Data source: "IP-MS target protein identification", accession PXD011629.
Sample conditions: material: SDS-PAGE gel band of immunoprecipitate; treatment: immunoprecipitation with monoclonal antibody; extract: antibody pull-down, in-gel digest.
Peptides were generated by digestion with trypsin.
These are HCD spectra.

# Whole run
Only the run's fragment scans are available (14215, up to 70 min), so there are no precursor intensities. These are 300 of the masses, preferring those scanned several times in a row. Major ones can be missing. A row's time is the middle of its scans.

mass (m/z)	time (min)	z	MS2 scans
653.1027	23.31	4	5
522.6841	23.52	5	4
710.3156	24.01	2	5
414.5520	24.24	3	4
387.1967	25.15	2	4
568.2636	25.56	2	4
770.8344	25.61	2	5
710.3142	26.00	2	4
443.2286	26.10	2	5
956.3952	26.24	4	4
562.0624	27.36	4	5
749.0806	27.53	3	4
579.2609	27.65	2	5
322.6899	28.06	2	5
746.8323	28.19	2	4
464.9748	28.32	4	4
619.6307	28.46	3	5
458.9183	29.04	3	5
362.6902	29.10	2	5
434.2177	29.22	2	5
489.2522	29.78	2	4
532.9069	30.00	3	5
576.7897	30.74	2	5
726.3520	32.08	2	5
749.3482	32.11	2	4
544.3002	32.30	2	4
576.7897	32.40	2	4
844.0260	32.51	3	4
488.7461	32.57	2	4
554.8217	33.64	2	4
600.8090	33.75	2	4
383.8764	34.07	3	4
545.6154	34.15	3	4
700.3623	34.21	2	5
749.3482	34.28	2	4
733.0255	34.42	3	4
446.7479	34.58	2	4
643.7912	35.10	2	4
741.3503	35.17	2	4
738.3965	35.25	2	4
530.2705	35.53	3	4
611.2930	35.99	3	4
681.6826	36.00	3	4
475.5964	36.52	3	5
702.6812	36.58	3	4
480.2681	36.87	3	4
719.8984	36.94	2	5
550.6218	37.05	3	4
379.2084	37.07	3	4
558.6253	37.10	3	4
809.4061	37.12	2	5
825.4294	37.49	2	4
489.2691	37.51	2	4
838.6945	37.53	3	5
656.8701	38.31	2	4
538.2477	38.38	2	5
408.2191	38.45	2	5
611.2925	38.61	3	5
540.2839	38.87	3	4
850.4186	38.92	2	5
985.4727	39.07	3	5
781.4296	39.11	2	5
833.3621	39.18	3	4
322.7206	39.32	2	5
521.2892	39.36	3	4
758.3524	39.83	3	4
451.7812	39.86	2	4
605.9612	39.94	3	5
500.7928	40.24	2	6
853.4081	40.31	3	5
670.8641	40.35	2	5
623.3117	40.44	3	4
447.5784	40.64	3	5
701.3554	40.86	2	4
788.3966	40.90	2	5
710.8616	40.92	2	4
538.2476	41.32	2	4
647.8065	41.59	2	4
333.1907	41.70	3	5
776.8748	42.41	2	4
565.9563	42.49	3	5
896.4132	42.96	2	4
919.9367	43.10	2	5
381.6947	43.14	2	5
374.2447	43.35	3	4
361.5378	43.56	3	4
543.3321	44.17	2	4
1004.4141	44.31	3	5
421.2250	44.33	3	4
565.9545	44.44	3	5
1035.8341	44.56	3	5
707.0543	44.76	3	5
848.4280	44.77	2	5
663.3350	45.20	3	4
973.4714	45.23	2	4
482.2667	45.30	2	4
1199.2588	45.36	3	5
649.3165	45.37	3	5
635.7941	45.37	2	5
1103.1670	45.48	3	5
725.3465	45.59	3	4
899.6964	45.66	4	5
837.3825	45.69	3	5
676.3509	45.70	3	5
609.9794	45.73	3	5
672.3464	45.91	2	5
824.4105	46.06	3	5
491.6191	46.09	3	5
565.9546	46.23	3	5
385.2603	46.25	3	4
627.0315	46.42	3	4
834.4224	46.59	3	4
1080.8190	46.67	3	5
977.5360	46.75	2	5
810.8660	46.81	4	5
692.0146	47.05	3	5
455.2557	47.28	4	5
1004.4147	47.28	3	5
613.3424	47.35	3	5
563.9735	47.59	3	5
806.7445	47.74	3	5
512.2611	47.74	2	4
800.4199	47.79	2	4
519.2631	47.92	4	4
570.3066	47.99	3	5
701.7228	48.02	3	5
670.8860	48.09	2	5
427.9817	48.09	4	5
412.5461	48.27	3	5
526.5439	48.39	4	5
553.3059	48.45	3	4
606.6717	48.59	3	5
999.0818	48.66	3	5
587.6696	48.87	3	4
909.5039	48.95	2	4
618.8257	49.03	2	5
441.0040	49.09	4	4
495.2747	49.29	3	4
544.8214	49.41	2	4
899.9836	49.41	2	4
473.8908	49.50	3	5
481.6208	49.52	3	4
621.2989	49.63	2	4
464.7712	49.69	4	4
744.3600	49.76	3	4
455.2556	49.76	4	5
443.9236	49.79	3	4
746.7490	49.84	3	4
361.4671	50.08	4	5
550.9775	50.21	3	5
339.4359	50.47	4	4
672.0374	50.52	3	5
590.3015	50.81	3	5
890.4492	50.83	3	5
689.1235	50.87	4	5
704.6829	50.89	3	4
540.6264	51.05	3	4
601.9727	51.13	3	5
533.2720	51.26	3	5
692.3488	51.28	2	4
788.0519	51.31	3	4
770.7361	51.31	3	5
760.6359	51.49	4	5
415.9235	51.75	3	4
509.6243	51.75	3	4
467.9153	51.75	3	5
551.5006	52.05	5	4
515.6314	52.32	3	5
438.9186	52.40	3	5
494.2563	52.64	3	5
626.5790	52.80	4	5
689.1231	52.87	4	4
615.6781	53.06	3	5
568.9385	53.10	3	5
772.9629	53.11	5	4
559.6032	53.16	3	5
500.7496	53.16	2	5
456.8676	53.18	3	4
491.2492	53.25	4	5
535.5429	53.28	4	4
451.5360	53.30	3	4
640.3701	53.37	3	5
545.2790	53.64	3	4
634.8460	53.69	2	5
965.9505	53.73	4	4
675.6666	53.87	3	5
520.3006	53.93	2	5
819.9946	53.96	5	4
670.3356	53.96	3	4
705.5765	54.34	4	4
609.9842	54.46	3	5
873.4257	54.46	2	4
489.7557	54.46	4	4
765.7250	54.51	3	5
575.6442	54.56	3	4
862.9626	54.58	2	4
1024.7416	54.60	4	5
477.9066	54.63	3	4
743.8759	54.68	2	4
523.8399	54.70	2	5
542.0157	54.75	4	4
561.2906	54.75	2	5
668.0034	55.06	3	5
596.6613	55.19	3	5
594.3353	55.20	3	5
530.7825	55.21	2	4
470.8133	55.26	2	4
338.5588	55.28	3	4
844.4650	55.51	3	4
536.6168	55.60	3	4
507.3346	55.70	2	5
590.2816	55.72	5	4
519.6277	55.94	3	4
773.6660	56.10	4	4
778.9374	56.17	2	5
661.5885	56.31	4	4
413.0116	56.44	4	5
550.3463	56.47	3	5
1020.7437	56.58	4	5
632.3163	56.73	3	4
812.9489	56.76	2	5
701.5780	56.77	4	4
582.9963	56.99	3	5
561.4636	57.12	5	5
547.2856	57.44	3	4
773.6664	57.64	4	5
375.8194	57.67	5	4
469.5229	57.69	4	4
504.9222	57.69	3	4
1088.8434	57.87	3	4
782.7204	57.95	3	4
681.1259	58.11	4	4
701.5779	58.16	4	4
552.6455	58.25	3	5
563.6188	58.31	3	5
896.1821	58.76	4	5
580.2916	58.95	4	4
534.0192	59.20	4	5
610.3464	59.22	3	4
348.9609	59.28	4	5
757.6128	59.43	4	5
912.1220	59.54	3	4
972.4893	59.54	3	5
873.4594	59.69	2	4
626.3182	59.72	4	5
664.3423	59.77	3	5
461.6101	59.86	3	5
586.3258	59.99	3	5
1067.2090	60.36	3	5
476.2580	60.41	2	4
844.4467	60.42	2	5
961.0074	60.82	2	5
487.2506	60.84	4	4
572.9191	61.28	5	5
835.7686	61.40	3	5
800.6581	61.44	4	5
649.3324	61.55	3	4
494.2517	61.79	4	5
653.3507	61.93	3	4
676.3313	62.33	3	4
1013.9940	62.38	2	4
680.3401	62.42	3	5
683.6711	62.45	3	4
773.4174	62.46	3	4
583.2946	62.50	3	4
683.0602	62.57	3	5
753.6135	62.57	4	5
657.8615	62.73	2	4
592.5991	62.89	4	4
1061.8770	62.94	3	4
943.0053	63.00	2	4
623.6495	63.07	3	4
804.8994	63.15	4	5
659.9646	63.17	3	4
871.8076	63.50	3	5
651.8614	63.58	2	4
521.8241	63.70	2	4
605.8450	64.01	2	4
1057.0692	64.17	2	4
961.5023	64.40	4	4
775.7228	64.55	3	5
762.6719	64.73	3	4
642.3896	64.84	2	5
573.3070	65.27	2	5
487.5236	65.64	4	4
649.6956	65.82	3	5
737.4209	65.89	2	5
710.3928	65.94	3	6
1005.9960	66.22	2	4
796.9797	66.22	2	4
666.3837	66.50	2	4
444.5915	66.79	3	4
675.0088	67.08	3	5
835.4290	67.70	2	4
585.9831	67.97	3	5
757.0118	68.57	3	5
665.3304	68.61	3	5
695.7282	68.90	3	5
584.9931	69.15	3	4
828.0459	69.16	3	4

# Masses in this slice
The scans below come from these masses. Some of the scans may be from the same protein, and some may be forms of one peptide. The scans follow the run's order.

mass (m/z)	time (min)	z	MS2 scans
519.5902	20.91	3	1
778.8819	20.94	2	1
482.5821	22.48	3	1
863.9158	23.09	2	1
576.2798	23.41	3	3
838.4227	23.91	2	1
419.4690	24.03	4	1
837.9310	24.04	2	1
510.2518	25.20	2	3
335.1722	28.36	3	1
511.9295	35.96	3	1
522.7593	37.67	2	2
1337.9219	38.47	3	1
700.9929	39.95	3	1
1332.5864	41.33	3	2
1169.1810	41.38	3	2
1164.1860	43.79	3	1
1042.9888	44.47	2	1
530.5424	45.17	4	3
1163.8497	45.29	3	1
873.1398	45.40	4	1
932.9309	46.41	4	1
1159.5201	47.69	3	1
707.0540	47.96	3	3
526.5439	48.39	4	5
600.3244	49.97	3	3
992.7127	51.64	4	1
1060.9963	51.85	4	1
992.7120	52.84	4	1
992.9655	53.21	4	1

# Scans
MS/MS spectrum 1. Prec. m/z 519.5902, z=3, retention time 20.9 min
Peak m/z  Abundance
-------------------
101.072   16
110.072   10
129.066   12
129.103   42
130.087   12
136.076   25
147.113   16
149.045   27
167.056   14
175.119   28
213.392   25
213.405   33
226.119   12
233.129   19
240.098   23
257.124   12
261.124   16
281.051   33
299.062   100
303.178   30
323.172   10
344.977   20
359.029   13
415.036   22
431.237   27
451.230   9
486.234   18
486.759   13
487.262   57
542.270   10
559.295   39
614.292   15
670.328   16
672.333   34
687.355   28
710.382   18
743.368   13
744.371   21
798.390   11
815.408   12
Explained peaks: Imm-Q = 101.072; Imm-Y = 136.076; y1 = 175.119; a2 = 233.129; b2 = 261.124; y2 = 303.178; internal PPQ = 323.172; y3 = 431.237; internal PPQQ = 451.230; b4 = 486.234; y4-NH3 = 542.270; y4 = 559.295; b5 = 614.292; y5-NH3 = 670.328; y5 = 687.355; y6-NH3 = 798.390; y6 = 815.408
Putative peptide: YPPQQQQQQQQR, 0.99
From: AT-rich interactive domain-containing protein 1A (ARID1A, O14497, Homo sapiens)

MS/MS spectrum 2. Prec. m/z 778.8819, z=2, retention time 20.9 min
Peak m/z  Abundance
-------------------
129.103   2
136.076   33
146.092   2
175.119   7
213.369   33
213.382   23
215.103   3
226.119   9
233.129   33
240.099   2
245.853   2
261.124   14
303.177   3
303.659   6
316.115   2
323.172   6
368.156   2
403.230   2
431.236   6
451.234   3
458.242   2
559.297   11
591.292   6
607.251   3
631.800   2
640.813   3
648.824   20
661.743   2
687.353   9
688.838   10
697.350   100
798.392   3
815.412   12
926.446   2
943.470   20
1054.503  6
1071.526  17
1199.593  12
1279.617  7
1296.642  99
The same neutral mass as scan 1, in a different charge state and at about the same time. Shared peaks include scan 1's b2, y1, y2, y3, y4, y5 and y6.
Explained peaks: Imm-Y = 136.076; y1 = 175.119; internal PQ = 226.119; a2 = 233.129; b2 = 261.124; y2 = 303.177; internal PPQ = 323.172; y3 = 431.236; internal PPQQ = 451.234; y4 = 559.297; y10++ = 648.824; y5 = 687.353; y11-NH3++ = 688.838; y11++ = 697.350; y6-NH3 = 798.392; y6 = 815.412; y7-NH3 = 926.446; y7 = 943.470; y8-NH3 = 1054.503; y8 = 1071.526; y9 = 1199.593; y10-NH3 = 1279.617; y10 = 1296.642
Putative peptide: YPPQQQQQQQQR, 0.99
From: AT-rich interactive domain-containing protein 1A (ARID1A, O14497, Homo sapiens)

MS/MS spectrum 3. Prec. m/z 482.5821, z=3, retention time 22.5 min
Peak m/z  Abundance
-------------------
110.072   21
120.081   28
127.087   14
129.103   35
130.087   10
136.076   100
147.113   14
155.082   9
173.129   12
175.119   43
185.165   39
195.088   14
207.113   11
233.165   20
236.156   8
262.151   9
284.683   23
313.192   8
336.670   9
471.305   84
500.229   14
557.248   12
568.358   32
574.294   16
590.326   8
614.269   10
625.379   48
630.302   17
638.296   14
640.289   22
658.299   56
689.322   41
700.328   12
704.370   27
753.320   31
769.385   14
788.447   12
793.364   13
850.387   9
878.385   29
Explained peaks: internal GP-CO = 127.087; Imm-Y = 136.076; internal GP = 155.082; y1 = 175.119; y4++ = 236.156; y5++ = 284.683; y6++ = 313.192; y4 = 471.305; b4 = 500.229; b5 = 557.248; y5 = 568.358; y6 = 625.379; a6 = 630.302; b6-H2O = 640.289; b6 = 658.299; y7 = 788.447; a8 = 850.387; b8 = 878.385
Putative peptide: RPMDGTYGPPAKR, 0.99
From: AT-rich interactive domain-containing protein 1A (ARID1A, O14497, Homo sapiens)

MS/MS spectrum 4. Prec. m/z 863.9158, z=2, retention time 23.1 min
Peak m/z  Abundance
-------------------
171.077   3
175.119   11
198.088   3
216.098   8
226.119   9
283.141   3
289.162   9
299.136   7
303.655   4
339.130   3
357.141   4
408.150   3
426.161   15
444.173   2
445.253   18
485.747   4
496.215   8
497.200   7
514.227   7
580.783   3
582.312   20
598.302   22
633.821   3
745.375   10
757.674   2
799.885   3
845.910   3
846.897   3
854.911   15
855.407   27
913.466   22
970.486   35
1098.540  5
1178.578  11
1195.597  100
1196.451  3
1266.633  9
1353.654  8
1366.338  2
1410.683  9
Explained peaks: y1 = 175.119; b2-H2O = 198.088; b2 = 216.098; internal PQ = 226.119; internal PQG = 283.141; y2 = 289.162; b3-H2O = 299.136; b4-NH3 = 357.141; b5-NH3 = 444.173; y4 = 445.253; y9++ = 485.747; b6-H2O = 514.227; y5 = 582.312; y11++ = 598.302; y12++ = 633.821; y6 = 745.375; y16++ = 799.885; p-H2O++ = 854.911; p-NH3++ = 855.407; y8 = 913.466; y9 = 970.486; y10 = 1098.540; y11-NH3 = 1178.578; y11 = 1195.597; y12 = 1266.633; y13 = 1353.654; y14 = 1410.683
Putative peptide: QSTGSAPQGPAYHGVNR, 0.99
From: AT-rich interactive domain-containing protein 1A (ARID1A, O14497, Homo sapiens)

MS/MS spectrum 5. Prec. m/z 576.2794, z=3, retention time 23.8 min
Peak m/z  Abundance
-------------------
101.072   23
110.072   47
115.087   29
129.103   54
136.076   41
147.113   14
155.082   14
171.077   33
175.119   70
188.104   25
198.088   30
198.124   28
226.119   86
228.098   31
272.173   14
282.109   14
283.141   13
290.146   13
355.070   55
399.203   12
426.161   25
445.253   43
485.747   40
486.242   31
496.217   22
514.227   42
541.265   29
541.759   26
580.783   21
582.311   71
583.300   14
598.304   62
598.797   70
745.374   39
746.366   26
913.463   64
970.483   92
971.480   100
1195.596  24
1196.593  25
The same neutral mass as scan 4, at another charge. Recurring here: that scan's y4, y5, y6, y8, y9, y9++, y11 and y11++.
Explained peaks: a1 = 101.072; Imm-H = 110.072; Imm-Y = 136.076; internal GP = 155.082; y1 = 175.119; a2 = 188.104; b2-H2O = 198.088; internal PQ-CO = 198.124; internal PQ = 226.119; internal PQG = 283.141; y4 = 445.253; y9++ = 485.747; b6-H2O = 514.227; y10-NH3++ = 541.265; y5 = 582.311; y11++ = 598.304; y6 = 745.374; y8 = 913.463; y9 = 970.483; y9 13C = 971.480; y11 = 1195.596; y11 13C = 1196.593
Putative peptide: QSTGSAPQGPAYHGVNR, 0.90
From: AT-rich interactive domain-containing protein 1A (ARID1A, O14497, Homo sapiens)

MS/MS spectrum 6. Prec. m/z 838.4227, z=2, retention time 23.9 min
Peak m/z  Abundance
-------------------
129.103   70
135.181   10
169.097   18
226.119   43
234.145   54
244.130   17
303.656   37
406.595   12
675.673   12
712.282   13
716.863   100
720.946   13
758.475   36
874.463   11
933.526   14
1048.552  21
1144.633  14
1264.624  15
Explained peaks: y1-H2O = 129.103; internal PA = 169.097; b2-H2O = 226.119; y2 = 234.145; b2 = 244.130; y13++ = 716.863; y8 = 933.526; y9 = 1048.552; y11 = 1264.624
Putative peptide: DKPASEN(deam)SEEKLISK, 0.90
From: AT-rich interactive domain-containing protein 1A (ARID1A, O14497, Homo sapiens)

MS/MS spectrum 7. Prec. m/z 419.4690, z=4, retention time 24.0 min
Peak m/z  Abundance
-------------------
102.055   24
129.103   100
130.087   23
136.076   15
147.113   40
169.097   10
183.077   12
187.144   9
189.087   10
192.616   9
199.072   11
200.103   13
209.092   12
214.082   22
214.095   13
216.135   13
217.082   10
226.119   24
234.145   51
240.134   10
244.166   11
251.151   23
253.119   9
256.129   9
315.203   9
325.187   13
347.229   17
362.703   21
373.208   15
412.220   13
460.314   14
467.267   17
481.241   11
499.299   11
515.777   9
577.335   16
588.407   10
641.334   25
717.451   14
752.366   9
Explained peaks: Imm-E = 102.055; y1-H2O = 129.103; y1-NH3 = 130.087; y1 = 147.113; a2 = 216.135; b2-H2O = 226.119; y2 = 234.145; internal PAS = 256.129; y3 = 347.229; b4 = 412.220; y4 = 460.314; y8++ = 467.267; b13+++ = 481.241; y9-NH3++ = 515.777; y5 = 588.407; y6 = 717.451
Putative peptide: DKPASENSEEKLISK, 0.99
From: AT-rich interactive domain-containing protein 1A (ARID1A, O14497, Homo sapiens)

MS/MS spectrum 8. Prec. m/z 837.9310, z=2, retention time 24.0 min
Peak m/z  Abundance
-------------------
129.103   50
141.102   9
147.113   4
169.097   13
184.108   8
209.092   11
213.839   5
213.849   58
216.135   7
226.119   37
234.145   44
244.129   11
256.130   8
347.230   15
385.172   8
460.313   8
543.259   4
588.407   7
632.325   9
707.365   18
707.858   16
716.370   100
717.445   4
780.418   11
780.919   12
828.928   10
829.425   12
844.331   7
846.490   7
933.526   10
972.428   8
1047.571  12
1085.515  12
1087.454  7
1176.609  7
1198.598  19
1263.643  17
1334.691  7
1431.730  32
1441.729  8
Same neutral mass as scan 7, at another charge and at about the same time. Shared peaks include that scan's y1, y2, y3, y4, y5 and y6.
Explained peaks: y1-H2O = 129.103; internal PA-CO = 141.102; y1 = 147.113; internal PA = 169.097; a2 = 216.135; b2-H2O = 226.119; y2 = 234.145; b2 = 244.129; internal PAS = 256.130; y3 = 347.230; internal PASE = 385.172; y4 = 460.313; y5 = 588.407; y11++ = 632.325; y13-H2O++ = 707.365; y13-NH3++ = 707.858; y13++ = 716.370; y6 = 717.445; y14++ = 780.418; y14++ 13C = 780.919; p-H2O++ = 828.928; p-NH3++ = 829.425; y7 = 846.490; y8 = 933.526; y9 = 1047.571; b10 = 1087.454; y10 = 1176.609; y11 = 1263.643; y12 = 1334.691; y13 = 1431.730; b13 = 1441.729
Putative peptide: DKPASENSEEKLISK, 0.99
From: AT-rich interactive domain-containing protein 1A (ARID1A, O14497, Homo sapiens)

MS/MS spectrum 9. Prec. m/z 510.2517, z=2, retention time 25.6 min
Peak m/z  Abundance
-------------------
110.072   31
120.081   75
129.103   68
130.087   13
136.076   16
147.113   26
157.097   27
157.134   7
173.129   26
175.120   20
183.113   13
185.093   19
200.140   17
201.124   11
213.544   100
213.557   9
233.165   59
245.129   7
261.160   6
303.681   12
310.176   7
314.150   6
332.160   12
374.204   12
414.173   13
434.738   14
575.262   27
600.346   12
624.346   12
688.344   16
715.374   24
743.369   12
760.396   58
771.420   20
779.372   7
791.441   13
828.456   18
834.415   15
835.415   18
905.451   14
Explained peaks: Imm-H = 110.072; Imm-F = 120.081; y1-H2O = 129.103; y1-NH3 = 130.087; y1 = 147.113; a2 = 157.097; b2 = 185.093; b3-H2O = 314.150; b3 = 332.160; y4-CH4SO = 374.204; y5 = 575.262; y6-CH4SO = 624.346; y6 = 688.344; y7-CH4SO = 771.420; y7 = 835.415
Putative peptide: SPFLHSGM(ox)K, 0.99
From: AT-rich interactive domain-containing protein 1A (ARID1A, O14497, Homo sapiens)

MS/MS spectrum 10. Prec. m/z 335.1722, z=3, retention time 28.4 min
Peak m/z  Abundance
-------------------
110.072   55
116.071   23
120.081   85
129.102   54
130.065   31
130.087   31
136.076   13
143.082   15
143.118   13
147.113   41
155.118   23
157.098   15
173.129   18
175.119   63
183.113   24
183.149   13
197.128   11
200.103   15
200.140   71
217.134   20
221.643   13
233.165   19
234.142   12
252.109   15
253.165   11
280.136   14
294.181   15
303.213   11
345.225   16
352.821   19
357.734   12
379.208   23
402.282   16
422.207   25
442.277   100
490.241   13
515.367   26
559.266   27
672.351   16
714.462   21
Against scan 9, the neutral mass is about 15.99 Da lighter. The peaks in common include that scan's y1. Shifted by that mass: scan 9's y5 to 559.266, y6 to 672.351.
Explained peaks: Imm-H = 110.072; Imm-F = 120.081; y1-H2O = 129.102; y1-NH3 = 130.087; y1 = 147.113; a2 = 157.098; y5++ = 280.136; y4 = 422.207; y5 = 559.266; y6 = 672.351
Putative peptide: SPFLHSGMK, 0.99
From: AT-rich interactive domain-containing protein 1A (ARID1A, O14497, Homo sapiens)

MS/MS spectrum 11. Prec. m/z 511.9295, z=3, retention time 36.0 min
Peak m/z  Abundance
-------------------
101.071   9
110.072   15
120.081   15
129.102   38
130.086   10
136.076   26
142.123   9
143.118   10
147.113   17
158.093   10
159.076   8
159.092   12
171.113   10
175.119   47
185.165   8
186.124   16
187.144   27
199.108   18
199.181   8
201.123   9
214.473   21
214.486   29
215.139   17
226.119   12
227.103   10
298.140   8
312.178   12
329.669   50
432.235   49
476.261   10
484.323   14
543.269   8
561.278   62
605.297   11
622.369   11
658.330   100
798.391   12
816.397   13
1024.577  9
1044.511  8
Explained peaks: internal IG-CO = 143.118; y1-NH3 = 158.093; internal GT = 159.076; Imm-W = 159.092; internal IG = 171.113; y1 = 175.119; a2 = 187.144; internal TP = 199.108; b2 = 215.139; internal PE = 227.103; internal PEA = 298.140; y5++ = 329.669; y3 = 432.235; y4-H2O = 543.269; y4 = 561.278; b5 = 605.297; y5 = 658.330; y7-H2O = 798.391; y7 = 816.397; y9 = 1044.511
Putative peptide: LTM(ox)KDIGTPEAWR, 0.99
From: AT-rich interactive domain-containing protein 1A (ARID1A, O14497, Homo sapiens)

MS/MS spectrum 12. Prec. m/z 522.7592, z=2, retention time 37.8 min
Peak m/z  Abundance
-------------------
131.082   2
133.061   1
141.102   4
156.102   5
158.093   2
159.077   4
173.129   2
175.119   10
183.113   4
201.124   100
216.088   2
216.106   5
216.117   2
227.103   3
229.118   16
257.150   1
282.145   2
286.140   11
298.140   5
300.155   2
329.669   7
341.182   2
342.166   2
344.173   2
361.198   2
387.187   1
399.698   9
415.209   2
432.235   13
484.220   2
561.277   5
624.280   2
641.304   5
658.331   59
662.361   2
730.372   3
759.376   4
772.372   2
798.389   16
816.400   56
Against scan 11, this peptide measures about 489.26 Da lighter. Recurring here: scan 11's y1, y3, y4, y5, y5++ and y7.
Explained peaks: internal GT-CO = 131.082; y1-NH3 = 158.093; internal GT = 159.077; y1 = 175.119; a2 = 201.124; internal PE = 227.103; b2 = 229.118; b3 = 286.140; internal PEA = 298.140; y5++ = 329.669; y2-NH3 = 344.173; y2 = 361.198; b4 = 387.187; y7-H2O++ = 399.698; y3-NH3 = 415.209; y3 = 432.235; internal PEAW = 484.220; y4 = 561.277; y5-NH3 = 641.304; y5 = 658.331; y6 = 759.376; y7-H2O = 798.389; y7 = 816.400
Putative peptide: DIGTPEAWR, 0.99
From: AT-rich interactive domain-containing protein 1A (ARID1A, O14497, Homo sapiens)

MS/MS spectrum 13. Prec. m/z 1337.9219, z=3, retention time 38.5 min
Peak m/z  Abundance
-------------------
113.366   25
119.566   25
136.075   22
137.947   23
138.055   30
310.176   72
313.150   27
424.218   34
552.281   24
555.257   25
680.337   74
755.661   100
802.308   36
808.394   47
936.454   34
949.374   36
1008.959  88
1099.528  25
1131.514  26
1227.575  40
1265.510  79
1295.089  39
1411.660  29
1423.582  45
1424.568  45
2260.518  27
Explained peaks: Imm-Y = 136.075; y2 = 310.176; internal PSQ = 313.150; y3 = 424.218; y4 = 552.281; y5 = 680.337; b7 = 802.308; y6 = 808.394; y7 = 936.454; b8 = 949.374; y16++ = 1008.959; y9 = 1227.575; b11 = 1265.510; y22++ = 1295.089; y11-CH4SO = 1411.660; b13 = 1423.582
Putative peptide: HDSYGNQFSTQGTPSGSPFPSQQTTM(ox)YQQQQQNYK, 0.90
From: AT-rich interactive domain-containing protein 1A (ARID1A, O14497, Homo sapiens)

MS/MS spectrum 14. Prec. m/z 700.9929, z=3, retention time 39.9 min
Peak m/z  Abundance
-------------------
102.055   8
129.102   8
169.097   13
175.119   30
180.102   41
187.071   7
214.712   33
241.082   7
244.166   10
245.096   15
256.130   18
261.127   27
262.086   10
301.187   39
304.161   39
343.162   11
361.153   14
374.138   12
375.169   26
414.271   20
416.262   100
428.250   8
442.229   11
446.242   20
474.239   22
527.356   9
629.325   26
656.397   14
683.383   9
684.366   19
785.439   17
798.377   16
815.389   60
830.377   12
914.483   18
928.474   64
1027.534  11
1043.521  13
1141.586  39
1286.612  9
Explained peaks: Imm-E = 102.055; y1-H2O = 129.102; b2-H2O = 169.097; y2 = 244.166; b3-H2O = 256.130; y3 = 301.187; internal SSPA = 343.162; internal PM(ox)E = 374.138; y4 = 414.271; b5 = 442.229; y5 = 527.356; y6 = 656.397; y7 = 785.439; y15-CH4SO++ = 798.377; y15++ = 830.377; y8 = 914.483; y9 = 1043.521; y12 = 1286.612
Putative peptide: VSSPAPM(ox)EGGEEEEELLGPK, 0.99
From: AT-rich interactive domain-containing protein 1A (ARID1A, O14497, Homo sapiens)
Another precursor seems to contribute: IM(ox)NVIGEPIDER (2+), giving y1 = 175.119; b2 = 261.127; y2 = 304.161; b3 = 375.169; b4 = 474.239; y5 = 629.325; y7 = 815.389; y8 = 928.474; y10 = 1141.586

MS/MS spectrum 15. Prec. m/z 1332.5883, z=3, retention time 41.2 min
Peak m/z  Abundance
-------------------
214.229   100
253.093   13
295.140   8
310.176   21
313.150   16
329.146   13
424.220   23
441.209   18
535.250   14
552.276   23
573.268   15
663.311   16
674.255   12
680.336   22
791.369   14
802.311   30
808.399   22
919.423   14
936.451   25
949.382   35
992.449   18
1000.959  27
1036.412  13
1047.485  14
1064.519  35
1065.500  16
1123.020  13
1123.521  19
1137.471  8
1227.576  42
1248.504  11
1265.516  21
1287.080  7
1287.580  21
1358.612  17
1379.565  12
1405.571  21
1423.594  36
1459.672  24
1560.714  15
Against scan 13, the neutral mass is about 16.00 Da lighter. The peaks in common include scan 13's b13, y2, y3, y4, y5, y6, y7 and y9. Shifted by that mass, divided by the ion's charge: scan 13's y16++ to 1000.959, y22++ to 1287.080.
Explained peaks: b2 = 253.093; internal PSQ-H2O = 295.140; y2 = 310.176; internal PSQ = 313.150; internal PSGS = 329.146; y3 = 424.220; internal PSQQ = 441.209; y4-NH3 = 535.250; y4 = 552.276; internal PSGSPF = 573.268; y5-NH3 = 663.311; b6 = 674.255; y5 = 680.336; y6-NH3 = 791.369; b7 = 802.311; y6 = 808.399; y7-NH3 = 919.423; y7 = 936.451; b8 = 949.382; y16-NH3++ = 992.449; y16++ = 1000.959; b9 = 1036.412; y8-NH3 = 1047.485; y8 = 1064.519; y17-H2O++ = 1065.500; y18++ = 1123.020; y18++ 13C = 1123.521; b10 = 1137.471; y9 = 1227.576; b11-NH3 = 1248.504; b11 = 1265.516; y22++ = 1287.080; y22++ 13C = 1287.580; y10 = 1358.612; b13-H2O = 1405.571; b13 = 1423.594; y11 = 1459.672; y12 = 1560.714
Putative peptide: HDSYGNQFSTQGTPSGSPFPSQQTTMYQQQQQNYK, 0.99
From: AT-rich interactive domain-containing protein 1A (ARID1A, O14497, Homo sapiens)

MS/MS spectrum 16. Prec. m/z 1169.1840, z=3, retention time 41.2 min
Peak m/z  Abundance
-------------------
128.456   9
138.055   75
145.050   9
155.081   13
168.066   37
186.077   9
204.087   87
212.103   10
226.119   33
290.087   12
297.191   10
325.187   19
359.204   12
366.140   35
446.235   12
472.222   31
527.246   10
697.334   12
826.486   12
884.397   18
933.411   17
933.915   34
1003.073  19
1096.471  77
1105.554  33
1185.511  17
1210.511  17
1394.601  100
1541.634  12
Explained peaks: internal GAP = 226.119; internal PNL = 325.187; y3 = 359.204; y4 = 446.235; internal PNLM(ox) = 472.222; internal PQPNLM(ox) = 697.334; y8 = 884.397; y17++ = 933.411; y17++ 13C = 933.915; y10 = 1096.471; y11 = 1210.511; y13 = 1394.601; y14 = 1541.634
Putative peptide: TEPGIGPEGNM(ox)STGAPQPNLM(ox)PSNPDSGMYSPSR, 0.60
From: AT-rich interactive domain-containing protein 1A (ARID1A, O14497, Homo sapiens), if the peptide is right

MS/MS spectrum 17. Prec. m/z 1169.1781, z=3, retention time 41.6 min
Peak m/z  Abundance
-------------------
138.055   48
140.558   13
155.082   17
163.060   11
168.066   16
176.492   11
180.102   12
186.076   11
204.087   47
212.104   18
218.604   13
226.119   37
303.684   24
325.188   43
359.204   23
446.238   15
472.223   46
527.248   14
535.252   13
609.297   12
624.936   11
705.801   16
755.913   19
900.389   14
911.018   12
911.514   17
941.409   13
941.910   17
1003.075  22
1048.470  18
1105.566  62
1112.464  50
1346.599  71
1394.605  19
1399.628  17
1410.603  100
Explained peaks: y3++ = 180.102; internal GAP = 226.119; internal PNL = 325.188; y3 = 359.204; y4 = 446.238; internal PNLM(ox) = 472.223; y5 = 609.297; y13++ = 705.801; y8 = 900.389; y17++ = 941.409; y17++ 13C = 941.910; y10-CH4SO = 1048.470; y10 = 1112.464; y13-CH4SO = 1346.599; b15 = 1399.628; y13 = 1410.603
Putative peptide: TEPGIGPEGNMSTGAPQPNLM(ox)PSNPDSGM(ox)YSPSR, 0.60
From: AT-rich interactive domain-containing protein 1A (ARID1A, O14497, Homo sapiens), if the peptide is right

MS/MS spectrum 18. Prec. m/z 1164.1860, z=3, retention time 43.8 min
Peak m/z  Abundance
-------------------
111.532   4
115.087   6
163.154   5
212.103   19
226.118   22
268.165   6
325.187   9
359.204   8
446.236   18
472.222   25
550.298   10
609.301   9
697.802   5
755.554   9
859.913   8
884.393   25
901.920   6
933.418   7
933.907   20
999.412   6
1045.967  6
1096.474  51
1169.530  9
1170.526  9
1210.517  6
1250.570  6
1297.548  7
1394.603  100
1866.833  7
Explained peaks: internal PN = 212.103; internal PQ = 226.118; internal PGI = 268.165; internal PNL = 325.187; y3 = 359.204; y4 = 446.236; internal PNLM(ox) = 472.222; internal PQPNL = 550.298; y5 = 609.301; y13++ = 697.802; y8 = 884.393; y17++ = 933.418; y9 = 999.412; y19++ = 1045.967; y10 = 1096.474; y11 = 1210.517; y12 = 1297.548; y13 = 1394.603
Putative peptide: TEPGIGPEGNMSTGAPQPNLM(ox)PSNPDSGMYSPSR as its M+1 isotope, 0.85
From: AT-rich interactive domain-containing protein 1A (ARID1A, O14497, Homo sapiens)

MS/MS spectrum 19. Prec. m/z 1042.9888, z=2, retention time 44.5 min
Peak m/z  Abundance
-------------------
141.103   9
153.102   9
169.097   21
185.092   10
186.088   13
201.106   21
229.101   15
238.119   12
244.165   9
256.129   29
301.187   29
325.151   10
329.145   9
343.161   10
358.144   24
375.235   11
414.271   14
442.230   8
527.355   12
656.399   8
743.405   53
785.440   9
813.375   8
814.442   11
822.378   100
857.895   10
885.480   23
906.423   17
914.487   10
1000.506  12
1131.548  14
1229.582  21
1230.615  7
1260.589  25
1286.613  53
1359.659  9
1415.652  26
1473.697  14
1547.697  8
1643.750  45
Against scan 14, the neutral mass is about 15.99 Da lighter. Recurring here: that scan's y2, y3, y4, y5, y6, y7, y8 and y12. Shifted by that mass, divided by the ion's charge: that scan's y15++ to 822.378.
Explained peaks: b2-H2O = 169.097; internal SP = 185.092; internal PM-CO = 201.106; internal PM = 229.101; y2 = 244.165; b3-H2O = 256.129; y3 = 301.187; internal SSPA = 343.161; internal PME = 358.144; y4 = 414.271; b5 = 442.230; y5 = 527.355; y6 = 656.399; y7 = 785.440; y15-H2O++ = 813.375; y15++ = 822.378; y16++ = 857.895; y17++ = 906.423; y8 = 914.487; y11 = 1229.582; y12 = 1286.613; y13 = 1415.652; y15 = 1643.750
Putative peptide: VSSPAPMEGGEEEEELLGPK, 0.99
From: AT-rich interactive domain-containing protein 1A (ARID1A, O14497, Homo sapiens)

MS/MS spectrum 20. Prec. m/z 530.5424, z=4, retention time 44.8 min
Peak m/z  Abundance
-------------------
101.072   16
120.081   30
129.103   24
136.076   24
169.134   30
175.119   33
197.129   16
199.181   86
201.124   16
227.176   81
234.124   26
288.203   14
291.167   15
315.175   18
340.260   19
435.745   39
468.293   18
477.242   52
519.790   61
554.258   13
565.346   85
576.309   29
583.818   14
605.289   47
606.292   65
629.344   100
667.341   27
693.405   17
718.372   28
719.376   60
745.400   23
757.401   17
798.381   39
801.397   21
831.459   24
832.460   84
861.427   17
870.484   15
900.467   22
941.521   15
Explained peaks: a2 = 101.072; y1 = 175.119; y2 = 288.203; y5++ = 315.175; y4-CH4SO = 468.293; y5-CH4SO = 565.346; b13++ = 583.818; y5 = 629.344; y6-CH4SO = 693.405; y6 = 757.401
Putative peptide: AGPPVPASHIAPAPVQPPM(ox)IR, 0.90
From: AT-rich interactive domain-containing protein 1A (ARID1A, O14497, Homo sapiens)

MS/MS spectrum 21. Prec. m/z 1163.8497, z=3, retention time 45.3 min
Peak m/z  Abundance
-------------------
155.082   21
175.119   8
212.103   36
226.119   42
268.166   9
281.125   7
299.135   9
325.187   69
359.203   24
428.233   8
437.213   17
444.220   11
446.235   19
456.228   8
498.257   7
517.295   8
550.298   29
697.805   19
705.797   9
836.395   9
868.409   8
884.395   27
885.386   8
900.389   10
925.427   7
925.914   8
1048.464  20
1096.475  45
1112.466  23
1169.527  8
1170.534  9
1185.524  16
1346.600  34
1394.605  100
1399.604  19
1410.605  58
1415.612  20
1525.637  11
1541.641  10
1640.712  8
Explained peaks: internal PG = 155.082; y1 = 175.119; internal PN = 212.103; internal PQ = 226.119; internal PGI = 268.166; internal PSN-H2O = 281.125; internal PSN = 299.135; internal PNL = 325.187; y3 = 359.203; internal PQPN = 437.213; y4 = 446.235; internal PNLM = 456.228; b5 = 498.257; internal PQPNL = 550.298; y13++ = 697.805; y8 = 884.395; y17++ = 925.427; y10 = 1096.475; y13 = 1394.605; y27-H2O++ = 1410.605; b15 = 1415.612; y14 = 1525.637; b17 = 1640.712
Putative peptide: TEPGIGPEGNM(ox)STGAPQPNLMPSNPDSGMYSPSR, 0.85; else TEPGIGPEGNMSTGAPQPNLM(ox)PSNPDSGMYSPSR, 0.05
Too few site-determining ions to place the modification firmly.
From: AT-rich interactive domain-containing protein 1A (ARID1A, O14497, Homo sapiens)

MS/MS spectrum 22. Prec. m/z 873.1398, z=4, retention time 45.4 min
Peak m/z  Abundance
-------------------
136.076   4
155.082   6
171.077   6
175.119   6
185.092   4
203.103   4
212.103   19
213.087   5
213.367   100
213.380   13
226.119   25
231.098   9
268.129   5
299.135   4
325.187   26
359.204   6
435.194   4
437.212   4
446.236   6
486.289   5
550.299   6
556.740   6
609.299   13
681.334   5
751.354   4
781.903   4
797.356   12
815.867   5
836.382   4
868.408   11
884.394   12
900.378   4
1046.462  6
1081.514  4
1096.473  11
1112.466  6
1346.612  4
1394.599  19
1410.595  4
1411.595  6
Explained peaks: Imm-Y = 136.076; y1 = 175.119; a2 = 203.103; b2-H2O = 213.087; internal GAP = 226.119; b2 = 231.098; internal PSN = 299.135; internal PNL = 325.187; y3 = 359.204; internal PQPN = 437.212; y4 = 446.236; internal PQPNL = 550.299; y5 = 609.299; internal PQPNLM = 681.334; y7 = 797.356; y8 = 884.394; y10 = 1096.473; y13 = 1394.599; y27-H2O++ = 1410.595
Putative peptide: TEPGIGPEGNM(ox)STGAPQPNLMPSNPDSGMYSPSR, 0.50; else TEPGIGPEGNMSTGAPQPNLM(ox)PSNPDSGMYSPSR, 0.40
Too few site-determining ions to place the modification firmly.
From: AT-rich interactive domain-containing protein 1A (ARID1A, O14497, Homo sapiens)

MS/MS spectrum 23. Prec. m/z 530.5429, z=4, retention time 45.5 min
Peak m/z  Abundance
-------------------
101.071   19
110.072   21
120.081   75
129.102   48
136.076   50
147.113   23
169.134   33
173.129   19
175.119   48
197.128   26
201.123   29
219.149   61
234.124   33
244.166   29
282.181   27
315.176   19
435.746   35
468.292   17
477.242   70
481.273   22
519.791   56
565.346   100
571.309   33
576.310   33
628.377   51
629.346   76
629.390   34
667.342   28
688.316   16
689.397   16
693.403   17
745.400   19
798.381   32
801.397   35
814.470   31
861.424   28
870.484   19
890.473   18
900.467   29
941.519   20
The same precursor as scan 20. The peaks in common include scan 20's y1, y5 and y5++.
Explained peaks: a2 = 101.071; Imm-H = 110.072; y1 = 175.119; y5++ = 315.176; y4-CH4SO = 468.292; y5-CH4SO = 565.346; y5 = 629.346; y6-CH4SO = 693.403; y17-NH3++ = 890.473
Putative peptide: AGPPVPASHIAPAPVQPPM(ox)IR, 0.60
From: AT-rich interactive domain-containing protein 1A (ARID1A, O14497, Homo sapiens), if the peptide is right

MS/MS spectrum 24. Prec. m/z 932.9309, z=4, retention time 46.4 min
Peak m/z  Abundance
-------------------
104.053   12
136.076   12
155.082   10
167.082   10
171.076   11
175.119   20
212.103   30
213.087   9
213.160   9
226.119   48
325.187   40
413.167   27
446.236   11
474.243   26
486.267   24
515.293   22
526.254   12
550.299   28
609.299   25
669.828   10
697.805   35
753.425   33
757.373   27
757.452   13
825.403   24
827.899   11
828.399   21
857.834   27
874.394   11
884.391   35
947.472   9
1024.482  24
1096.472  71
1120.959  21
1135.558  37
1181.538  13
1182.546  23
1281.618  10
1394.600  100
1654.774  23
Relative to scan 21, the neutral mass is about 239.17 Da heavier. Shared peaks include scan 21's y1, y4, y8, y10, y13 and y13++. Shifted by that mass: that scan's b15 to 1654.774 (b17 here).
Explained peaks: Imm-M = 104.053; Imm-Y = 136.076; internal PG = 155.082; y1 = 175.119; internal PN = 212.103; internal PD = 213.087; internal PQ = 226.119; internal PNL = 325.187; y4 = 446.236; b4 = 486.267; internal PQPNL = 550.299; y5 = 609.299; b13++ = 669.828; y13++ = 697.805; b7 = 753.425; b17++ = 827.899; b17++ 13C = 828.399; y8 = 884.391; y10 = 1096.472; y13 = 1394.600; b17 = 1654.774
Putative peptide: VRTEPGIGPEGNMSTGAPQPNLMPSNPDSGMYSPSR, 0.90
From: AT-rich interactive domain-containing protein 1A (ARID1A, O14497, Homo sapiens)

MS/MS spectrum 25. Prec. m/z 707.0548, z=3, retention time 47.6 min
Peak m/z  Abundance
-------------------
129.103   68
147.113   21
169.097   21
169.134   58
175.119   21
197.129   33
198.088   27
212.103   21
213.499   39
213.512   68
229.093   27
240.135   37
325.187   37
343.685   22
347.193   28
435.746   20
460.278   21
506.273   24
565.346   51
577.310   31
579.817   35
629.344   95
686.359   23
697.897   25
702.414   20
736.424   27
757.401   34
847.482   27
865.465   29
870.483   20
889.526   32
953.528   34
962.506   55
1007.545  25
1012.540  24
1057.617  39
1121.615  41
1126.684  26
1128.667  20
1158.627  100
The same neutral mass as scan 20, in a different charge state, but 3 min later. The peaks in common include that scan's y1, y5 and y6.
Explained peaks: y1 = 175.119; y5-CH4SO = 565.346; y5 = 629.344; y6 = 757.401; y8-CH4SO = 889.526; y8 = 953.528; y10-CH4SO = 1057.617; y10 = 1121.615
Putative peptide: AGPPVPASHIAPAPVQPPM(ox)IR, 0.90
From: AT-rich interactive domain-containing protein 1A (ARID1A, O14497, Homo sapiens)

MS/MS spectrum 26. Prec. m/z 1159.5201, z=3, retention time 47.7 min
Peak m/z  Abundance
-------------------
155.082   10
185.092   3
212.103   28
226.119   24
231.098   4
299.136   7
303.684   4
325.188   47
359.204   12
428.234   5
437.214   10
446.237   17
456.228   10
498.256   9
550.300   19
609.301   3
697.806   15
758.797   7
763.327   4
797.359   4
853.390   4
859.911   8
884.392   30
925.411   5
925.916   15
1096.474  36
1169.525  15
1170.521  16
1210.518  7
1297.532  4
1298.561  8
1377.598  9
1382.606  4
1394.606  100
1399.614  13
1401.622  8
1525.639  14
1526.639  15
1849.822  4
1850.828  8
Explained peaks: internal PG = 155.082; internal PS = 185.092; internal PN = 212.103; internal PQ = 226.119; b2 = 231.098; internal PSN = 299.136; internal PNL = 325.188; y3 = 359.204; internal PQPN = 437.214; y4 = 446.237; internal PNLM = 456.228; b5 = 498.256; internal PQPNL = 550.300; y5 = 609.301; y13++ = 697.806; y14++ = 763.327; y7 = 797.359; y8 = 884.392; y17++ = 925.411; y17++ 13C = 925.916; y10 = 1096.474; b12 = 1170.521; y11 = 1210.518; b15-NH3 = 1382.606; y13 = 1394.606; b15 = 1399.614; y14 = 1525.639; y14 13C = 1526.639; y17 = 1849.822; y17 13C = 1850.828
Putative peptide: TEPGIGPEGNMSTGAPQPNLMPSNPDSGMYSPSR as its M+3 isotope, 0.90
From: AT-rich interactive domain-containing protein 1A (ARID1A, O14497, Homo sapiens)

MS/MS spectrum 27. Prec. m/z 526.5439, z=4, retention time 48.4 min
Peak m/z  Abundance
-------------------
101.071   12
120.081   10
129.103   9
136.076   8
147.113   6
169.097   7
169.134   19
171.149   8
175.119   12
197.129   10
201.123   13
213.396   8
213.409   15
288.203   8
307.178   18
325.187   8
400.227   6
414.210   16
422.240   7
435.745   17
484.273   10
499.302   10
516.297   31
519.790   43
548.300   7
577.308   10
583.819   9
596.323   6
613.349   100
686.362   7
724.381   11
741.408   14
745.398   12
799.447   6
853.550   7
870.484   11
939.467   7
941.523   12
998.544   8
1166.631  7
Compared with scan 20, this peptide measures about 15.99 Da lighter. Shared peaks include that scan's b13++, y1 and y2. Shifted by that mass, divided by the ion's charge: scan 20's y5 to 613.349, y5++ to 307.178, y6 to 741.408.
Explained peaks: a2 = 101.071; internal PA = 169.097; internal PV-CO = 169.134; y1 = 175.119; internal PV = 197.129; y2 = 288.203; y5++ = 307.178; internal PVQ = 325.187; b5 = 422.240; y4 = 516.297; b12++ = 548.300; internal PASHIA = 577.308; b13++ = 583.819; y5-NH3 = 596.323; y5 = 613.349; y6-NH3 = 724.381; y6 = 741.408; b11 = 998.544; b13 = 1166.631
Putative peptide: AGPPVPASHIAPAPVQPPMIR, 0.90
From: AT-rich interactive domain-containing protein 1A (ARID1A, O14497, Homo sapiens)

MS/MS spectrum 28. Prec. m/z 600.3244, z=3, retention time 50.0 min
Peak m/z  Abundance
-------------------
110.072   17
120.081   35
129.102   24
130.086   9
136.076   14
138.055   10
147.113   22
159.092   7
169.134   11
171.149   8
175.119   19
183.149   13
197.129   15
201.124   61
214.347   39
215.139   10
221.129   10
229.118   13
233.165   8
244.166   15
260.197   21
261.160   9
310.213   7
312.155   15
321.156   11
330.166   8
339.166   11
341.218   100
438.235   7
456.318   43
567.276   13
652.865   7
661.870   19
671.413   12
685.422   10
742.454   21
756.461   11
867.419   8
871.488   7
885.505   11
Explained peaks: Imm-F = 120.081; y1-H2O = 129.102; y1-NH3 = 130.086; y1 = 147.113; a2 = 201.124; b2 = 229.118; y2 = 260.197; internal PVL = 310.213; b3-H2O = 312.155; b3 = 330.166; internal PPGS = 339.166; internal PPGSV = 438.235; y4 = 456.318; internal PPGSVE = 567.276; y13-H2O++ = 652.865; y13++ = 661.870; y6 = 685.422; y7 = 756.461; y8 = 885.505
Putative peptide: DITFPPGSVEATQPVLK, 0.99
From: AT-rich interactive domain-containing protein 1A (ARID1A, O14497, Homo sapiens)

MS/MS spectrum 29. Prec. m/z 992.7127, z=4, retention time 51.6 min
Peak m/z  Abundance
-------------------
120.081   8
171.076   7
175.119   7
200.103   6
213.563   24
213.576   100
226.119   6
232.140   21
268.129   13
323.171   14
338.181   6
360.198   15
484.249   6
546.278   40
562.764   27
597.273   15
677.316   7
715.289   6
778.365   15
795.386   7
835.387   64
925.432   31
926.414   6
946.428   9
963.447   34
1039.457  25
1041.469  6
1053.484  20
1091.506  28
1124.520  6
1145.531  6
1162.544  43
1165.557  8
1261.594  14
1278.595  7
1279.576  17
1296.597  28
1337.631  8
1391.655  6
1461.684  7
Explained peaks: y1 = 175.119; internal AQ = 200.103; internal PQ = 226.119; y2 = 232.140; internal PPQ = 323.171; y3 = 360.198; y4 = 546.278; y5 = 677.316; y6 = 778.365; b9 = 795.386; y7 = 835.387; y8-NH3 = 946.428; y8 = 963.447; y9 = 1091.506; y10 = 1162.544; b12 = 1165.557; y11 = 1261.594; b13-H2O = 1278.595; b13-NH3 = 1279.576; b13 = 1296.597; y13 = 1461.684
Putative peptide: VSAPPGTNAQQNMPPQM(ox)MGGPIQASAEVAQQGTMWQGR, 0.45; else VSAPPGTNAQQNMPPQMM(ox)GGPIQASAEVAQQGTMWQGR, 0.45
Too few site-determining ions to place the modification firmly.
From: AT-rich interactive domain-containing protein 1A (ARID1A, O14497, Homo sapiens)

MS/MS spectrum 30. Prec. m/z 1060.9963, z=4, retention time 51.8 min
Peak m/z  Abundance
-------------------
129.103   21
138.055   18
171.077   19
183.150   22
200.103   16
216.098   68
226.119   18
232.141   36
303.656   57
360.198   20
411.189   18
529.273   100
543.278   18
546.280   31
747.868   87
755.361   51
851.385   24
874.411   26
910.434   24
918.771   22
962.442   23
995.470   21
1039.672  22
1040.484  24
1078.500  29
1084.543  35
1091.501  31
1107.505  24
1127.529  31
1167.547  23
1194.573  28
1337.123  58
Explained peaks: y2 = 232.141; y3 = 360.198; b5 = 529.273; y4 = 546.280; y7 = 851.385; y9 = 1107.505; b12 = 1194.573
Putative peptide: DRVSAPPGTNAQQNMPPQMMGGPIQASAEVAQQGTM(ox)WQGR as its M+2 isotope, 0.25; else DRVSAPPGTNAQQNM(ox)PPQMMGGPIQASAEVAQQGTMWQGR as its M+2 isotope, 0.15; else DRVSAPPGTNAQQNMPPQMM(ox)GGPIQASAEVAQQGTMWQGR as its M+2 isotope, 0.05; else DRVSAPPGTNAQQNMPPQM(ox)MGGPIQASAEVAQQGTMWQGR as its M+2 isotope, 0.05
Too few site-determining ions to place the modification firmly.
From: AT-rich interactive domain-containing protein 1A (ARID1A, O14497, Homo sapiens), if the peptide is right

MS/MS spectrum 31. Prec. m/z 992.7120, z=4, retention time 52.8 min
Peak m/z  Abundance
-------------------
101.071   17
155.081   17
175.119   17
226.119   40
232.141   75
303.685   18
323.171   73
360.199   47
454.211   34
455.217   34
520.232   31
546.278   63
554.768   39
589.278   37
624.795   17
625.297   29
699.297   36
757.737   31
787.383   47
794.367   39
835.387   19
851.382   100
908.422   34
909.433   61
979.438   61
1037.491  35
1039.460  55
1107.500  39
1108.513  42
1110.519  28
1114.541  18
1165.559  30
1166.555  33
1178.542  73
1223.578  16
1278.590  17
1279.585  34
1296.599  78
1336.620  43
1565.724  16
Explained peaks: Imm-Q = 101.071; internal PG = 155.081; y1 = 175.119; internal PQ = 226.119; y2 = 232.141; internal PPQ = 323.171; y3 = 360.199; internal MPPQ = 454.211; y4 = 546.278; y7-CH4SO = 787.383; y6 = 794.367; y7 = 851.382; y8 = 979.438; y9 = 1107.500; y10-CH4SO = 1114.541; b12 = 1165.559; b12 13C = 1166.555; y10 = 1178.542; b13-H2O = 1278.590; b13 = 1296.599; y25++ = 1336.620
Putative peptide: VSAPPGTNAQQNMPPQMMGGPIQASAEVAQQGTM(ox)WQGR, 0.90
From: AT-rich interactive domain-containing protein 1A (ARID1A, O14497, Homo sapiens)

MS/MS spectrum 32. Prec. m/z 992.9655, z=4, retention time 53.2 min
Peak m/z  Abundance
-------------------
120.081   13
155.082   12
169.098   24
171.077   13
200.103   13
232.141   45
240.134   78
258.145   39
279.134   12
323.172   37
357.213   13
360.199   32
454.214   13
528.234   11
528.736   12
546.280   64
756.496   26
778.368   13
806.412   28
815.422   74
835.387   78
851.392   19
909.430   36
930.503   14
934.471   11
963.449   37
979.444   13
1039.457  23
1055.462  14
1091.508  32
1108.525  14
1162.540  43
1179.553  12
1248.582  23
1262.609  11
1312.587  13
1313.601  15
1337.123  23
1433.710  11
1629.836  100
Explained peaks: internal PG = 155.082; b2-H2O = 169.098; internal AQ = 200.103; y2 = 232.141; b3-H2O = 240.134; b3 = 258.145; internal PPQ = 323.172; y3 = 360.199; internal PPQM = 454.214; y4 = 546.280; y6 = 778.368; y7 = 835.387; y8 = 963.449; y9 = 1091.508; y10 = 1162.540; b13 = 1312.587; b13 13C = 1313.601
Putative peptide: VSAPPGTNAQQNM(ox)PPQMMGGPIQASAEVAQQGTMWQGR as its M+1 isotope, 0.65; else VSAPP(ox)GTNAQQNMPPQMMGGPIQASAEVAQQGTMWQGR as its M+1 isotope, 0.10; else VSAPPGTNAQQNMPPQMM(ox)GGPIQASAEVAQQGTMWQGR as its M+1 isotope, 0.05; else VSAPPGTNAQQNMPPQM(ox)MGGPIQASAEVAQQGTMWQGR as its M+1 isotope, 0.05
Too few site-determining ions to place the modification firmly.
From: AT-rich interactive domain-containing protein 1A (ARID1A, O14497, Homo sapiens)

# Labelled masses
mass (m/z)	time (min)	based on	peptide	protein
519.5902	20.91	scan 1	YPPQQQQQQQQR	ARID1A
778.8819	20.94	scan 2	YPPQQQQQQQQR	ARID1A
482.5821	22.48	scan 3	RPMDGTYGPPAKR	ARID1A
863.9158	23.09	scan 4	QSTGSAPQGPAYHGVNR	ARID1A
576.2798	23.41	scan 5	QSTGSAPQGPAYHGVNR	ARID1A
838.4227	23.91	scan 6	DKPASEN(deam)SEEKLISK	ARID1A
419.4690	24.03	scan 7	DKPASENSEEKLISK	ARID1A
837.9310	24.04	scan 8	DKPASENSEEKLISK	ARID1A
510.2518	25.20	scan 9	SPFLHSGM(ox)K	ARID1A
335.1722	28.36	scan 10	SPFLHSGMK	ARID1A
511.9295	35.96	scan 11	LTM(ox)KDIGTPEAWR	ARID1A
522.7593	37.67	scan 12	DIGTPEAWR	ARID1A
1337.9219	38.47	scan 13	HDSYGNQFSTQGTPSGSPFPSQQTTM(ox)YQQQQQNYK	ARID1A
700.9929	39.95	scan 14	VSSPAPM(ox)EGGEEEEELLGPK	ARID1A
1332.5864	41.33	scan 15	HDSYGNQFSTQGTPSGSPFPSQQTTMYQQQQQNYK	ARID1A
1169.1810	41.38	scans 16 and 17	TEPGIGPEGNM(ox)STGAPQPNLM(ox)PSNPDSGMYSPSR (uncertain)	ARID1A, if the peptide is right
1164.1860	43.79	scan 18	TEPGIGPEGNMSTGAPQPNLM(ox)PSNPDSGMYSPSR as its M+1 isotope	ARID1A
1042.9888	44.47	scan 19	VSSPAPMEGGEEEEELLGPK	ARID1A
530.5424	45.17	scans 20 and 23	AGPPVPASHIAPAPVQPPM(ox)IR	ARID1A
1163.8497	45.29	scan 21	TEPGIGPEGNM(ox)STGAPQPNLMPSNPDSGMYSPSR (site uncertain)	ARID1A
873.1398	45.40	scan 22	TEPGIGPEGNM(ox)STGAPQPNLMPSNPDSGMYSPSR (site uncertain)	ARID1A
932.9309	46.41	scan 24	VRTEPGIGPEGNMSTGAPQPNLMPSNPDSGMYSPSR	ARID1A
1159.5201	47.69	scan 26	TEPGIGPEGNMSTGAPQPNLMPSNPDSGMYSPSR as its M+3 isotope	ARID1A
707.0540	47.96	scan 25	AGPPVPASHIAPAPVQPPM(ox)IR	ARID1A
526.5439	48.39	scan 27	AGPPVPASHIAPAPVQPPMIR	ARID1A
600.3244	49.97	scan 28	DITFPPGSVEATQPVLK	ARID1A
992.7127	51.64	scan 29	VSAPPGTNAQQNMPPQM(ox)MGGPIQASAEVAQQGTMWQGR (site uncertain)	ARID1A
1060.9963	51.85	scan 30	DRVSAPPGTNAQQNMPPQMMGGPIQASAEVAQQGTM(ox)WQGR as its M+2 isotope (only a guess)	ARID1A, if the peptide is right
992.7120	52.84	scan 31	VSAPPGTNAQQNMPPQMMGGPIQASAEVAQQGTM(ox)WQGR	ARID1A
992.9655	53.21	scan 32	VSAPPGTNAQQNM(ox)PPQMMGGPIQASAEVAQQGTMWQGR as its M+1 isotope (site uncertain)	ARID1A

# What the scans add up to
- Scans 1, 2, 3, 4, 5, 6, 7, 8, 9, 10, 11, 12, 13, 14, 15, 18, 19, 20, 21, 22, 24, 25, 26, 27, 28, 29, 31 and 32: 14 peptides of AT-rich interactive domain-containing protein 1A (ARID1A, O14497, Homo sapiens). These scans cover residues 1288-1383, 1464-1501, 1512-1528, 1604-1612, 1616-1636, 1638-1654, 1659-1671, 1753-1772 and 1794-1808 of its 2285 residues. Scans 16, 17, 23 and 30 may belong here too.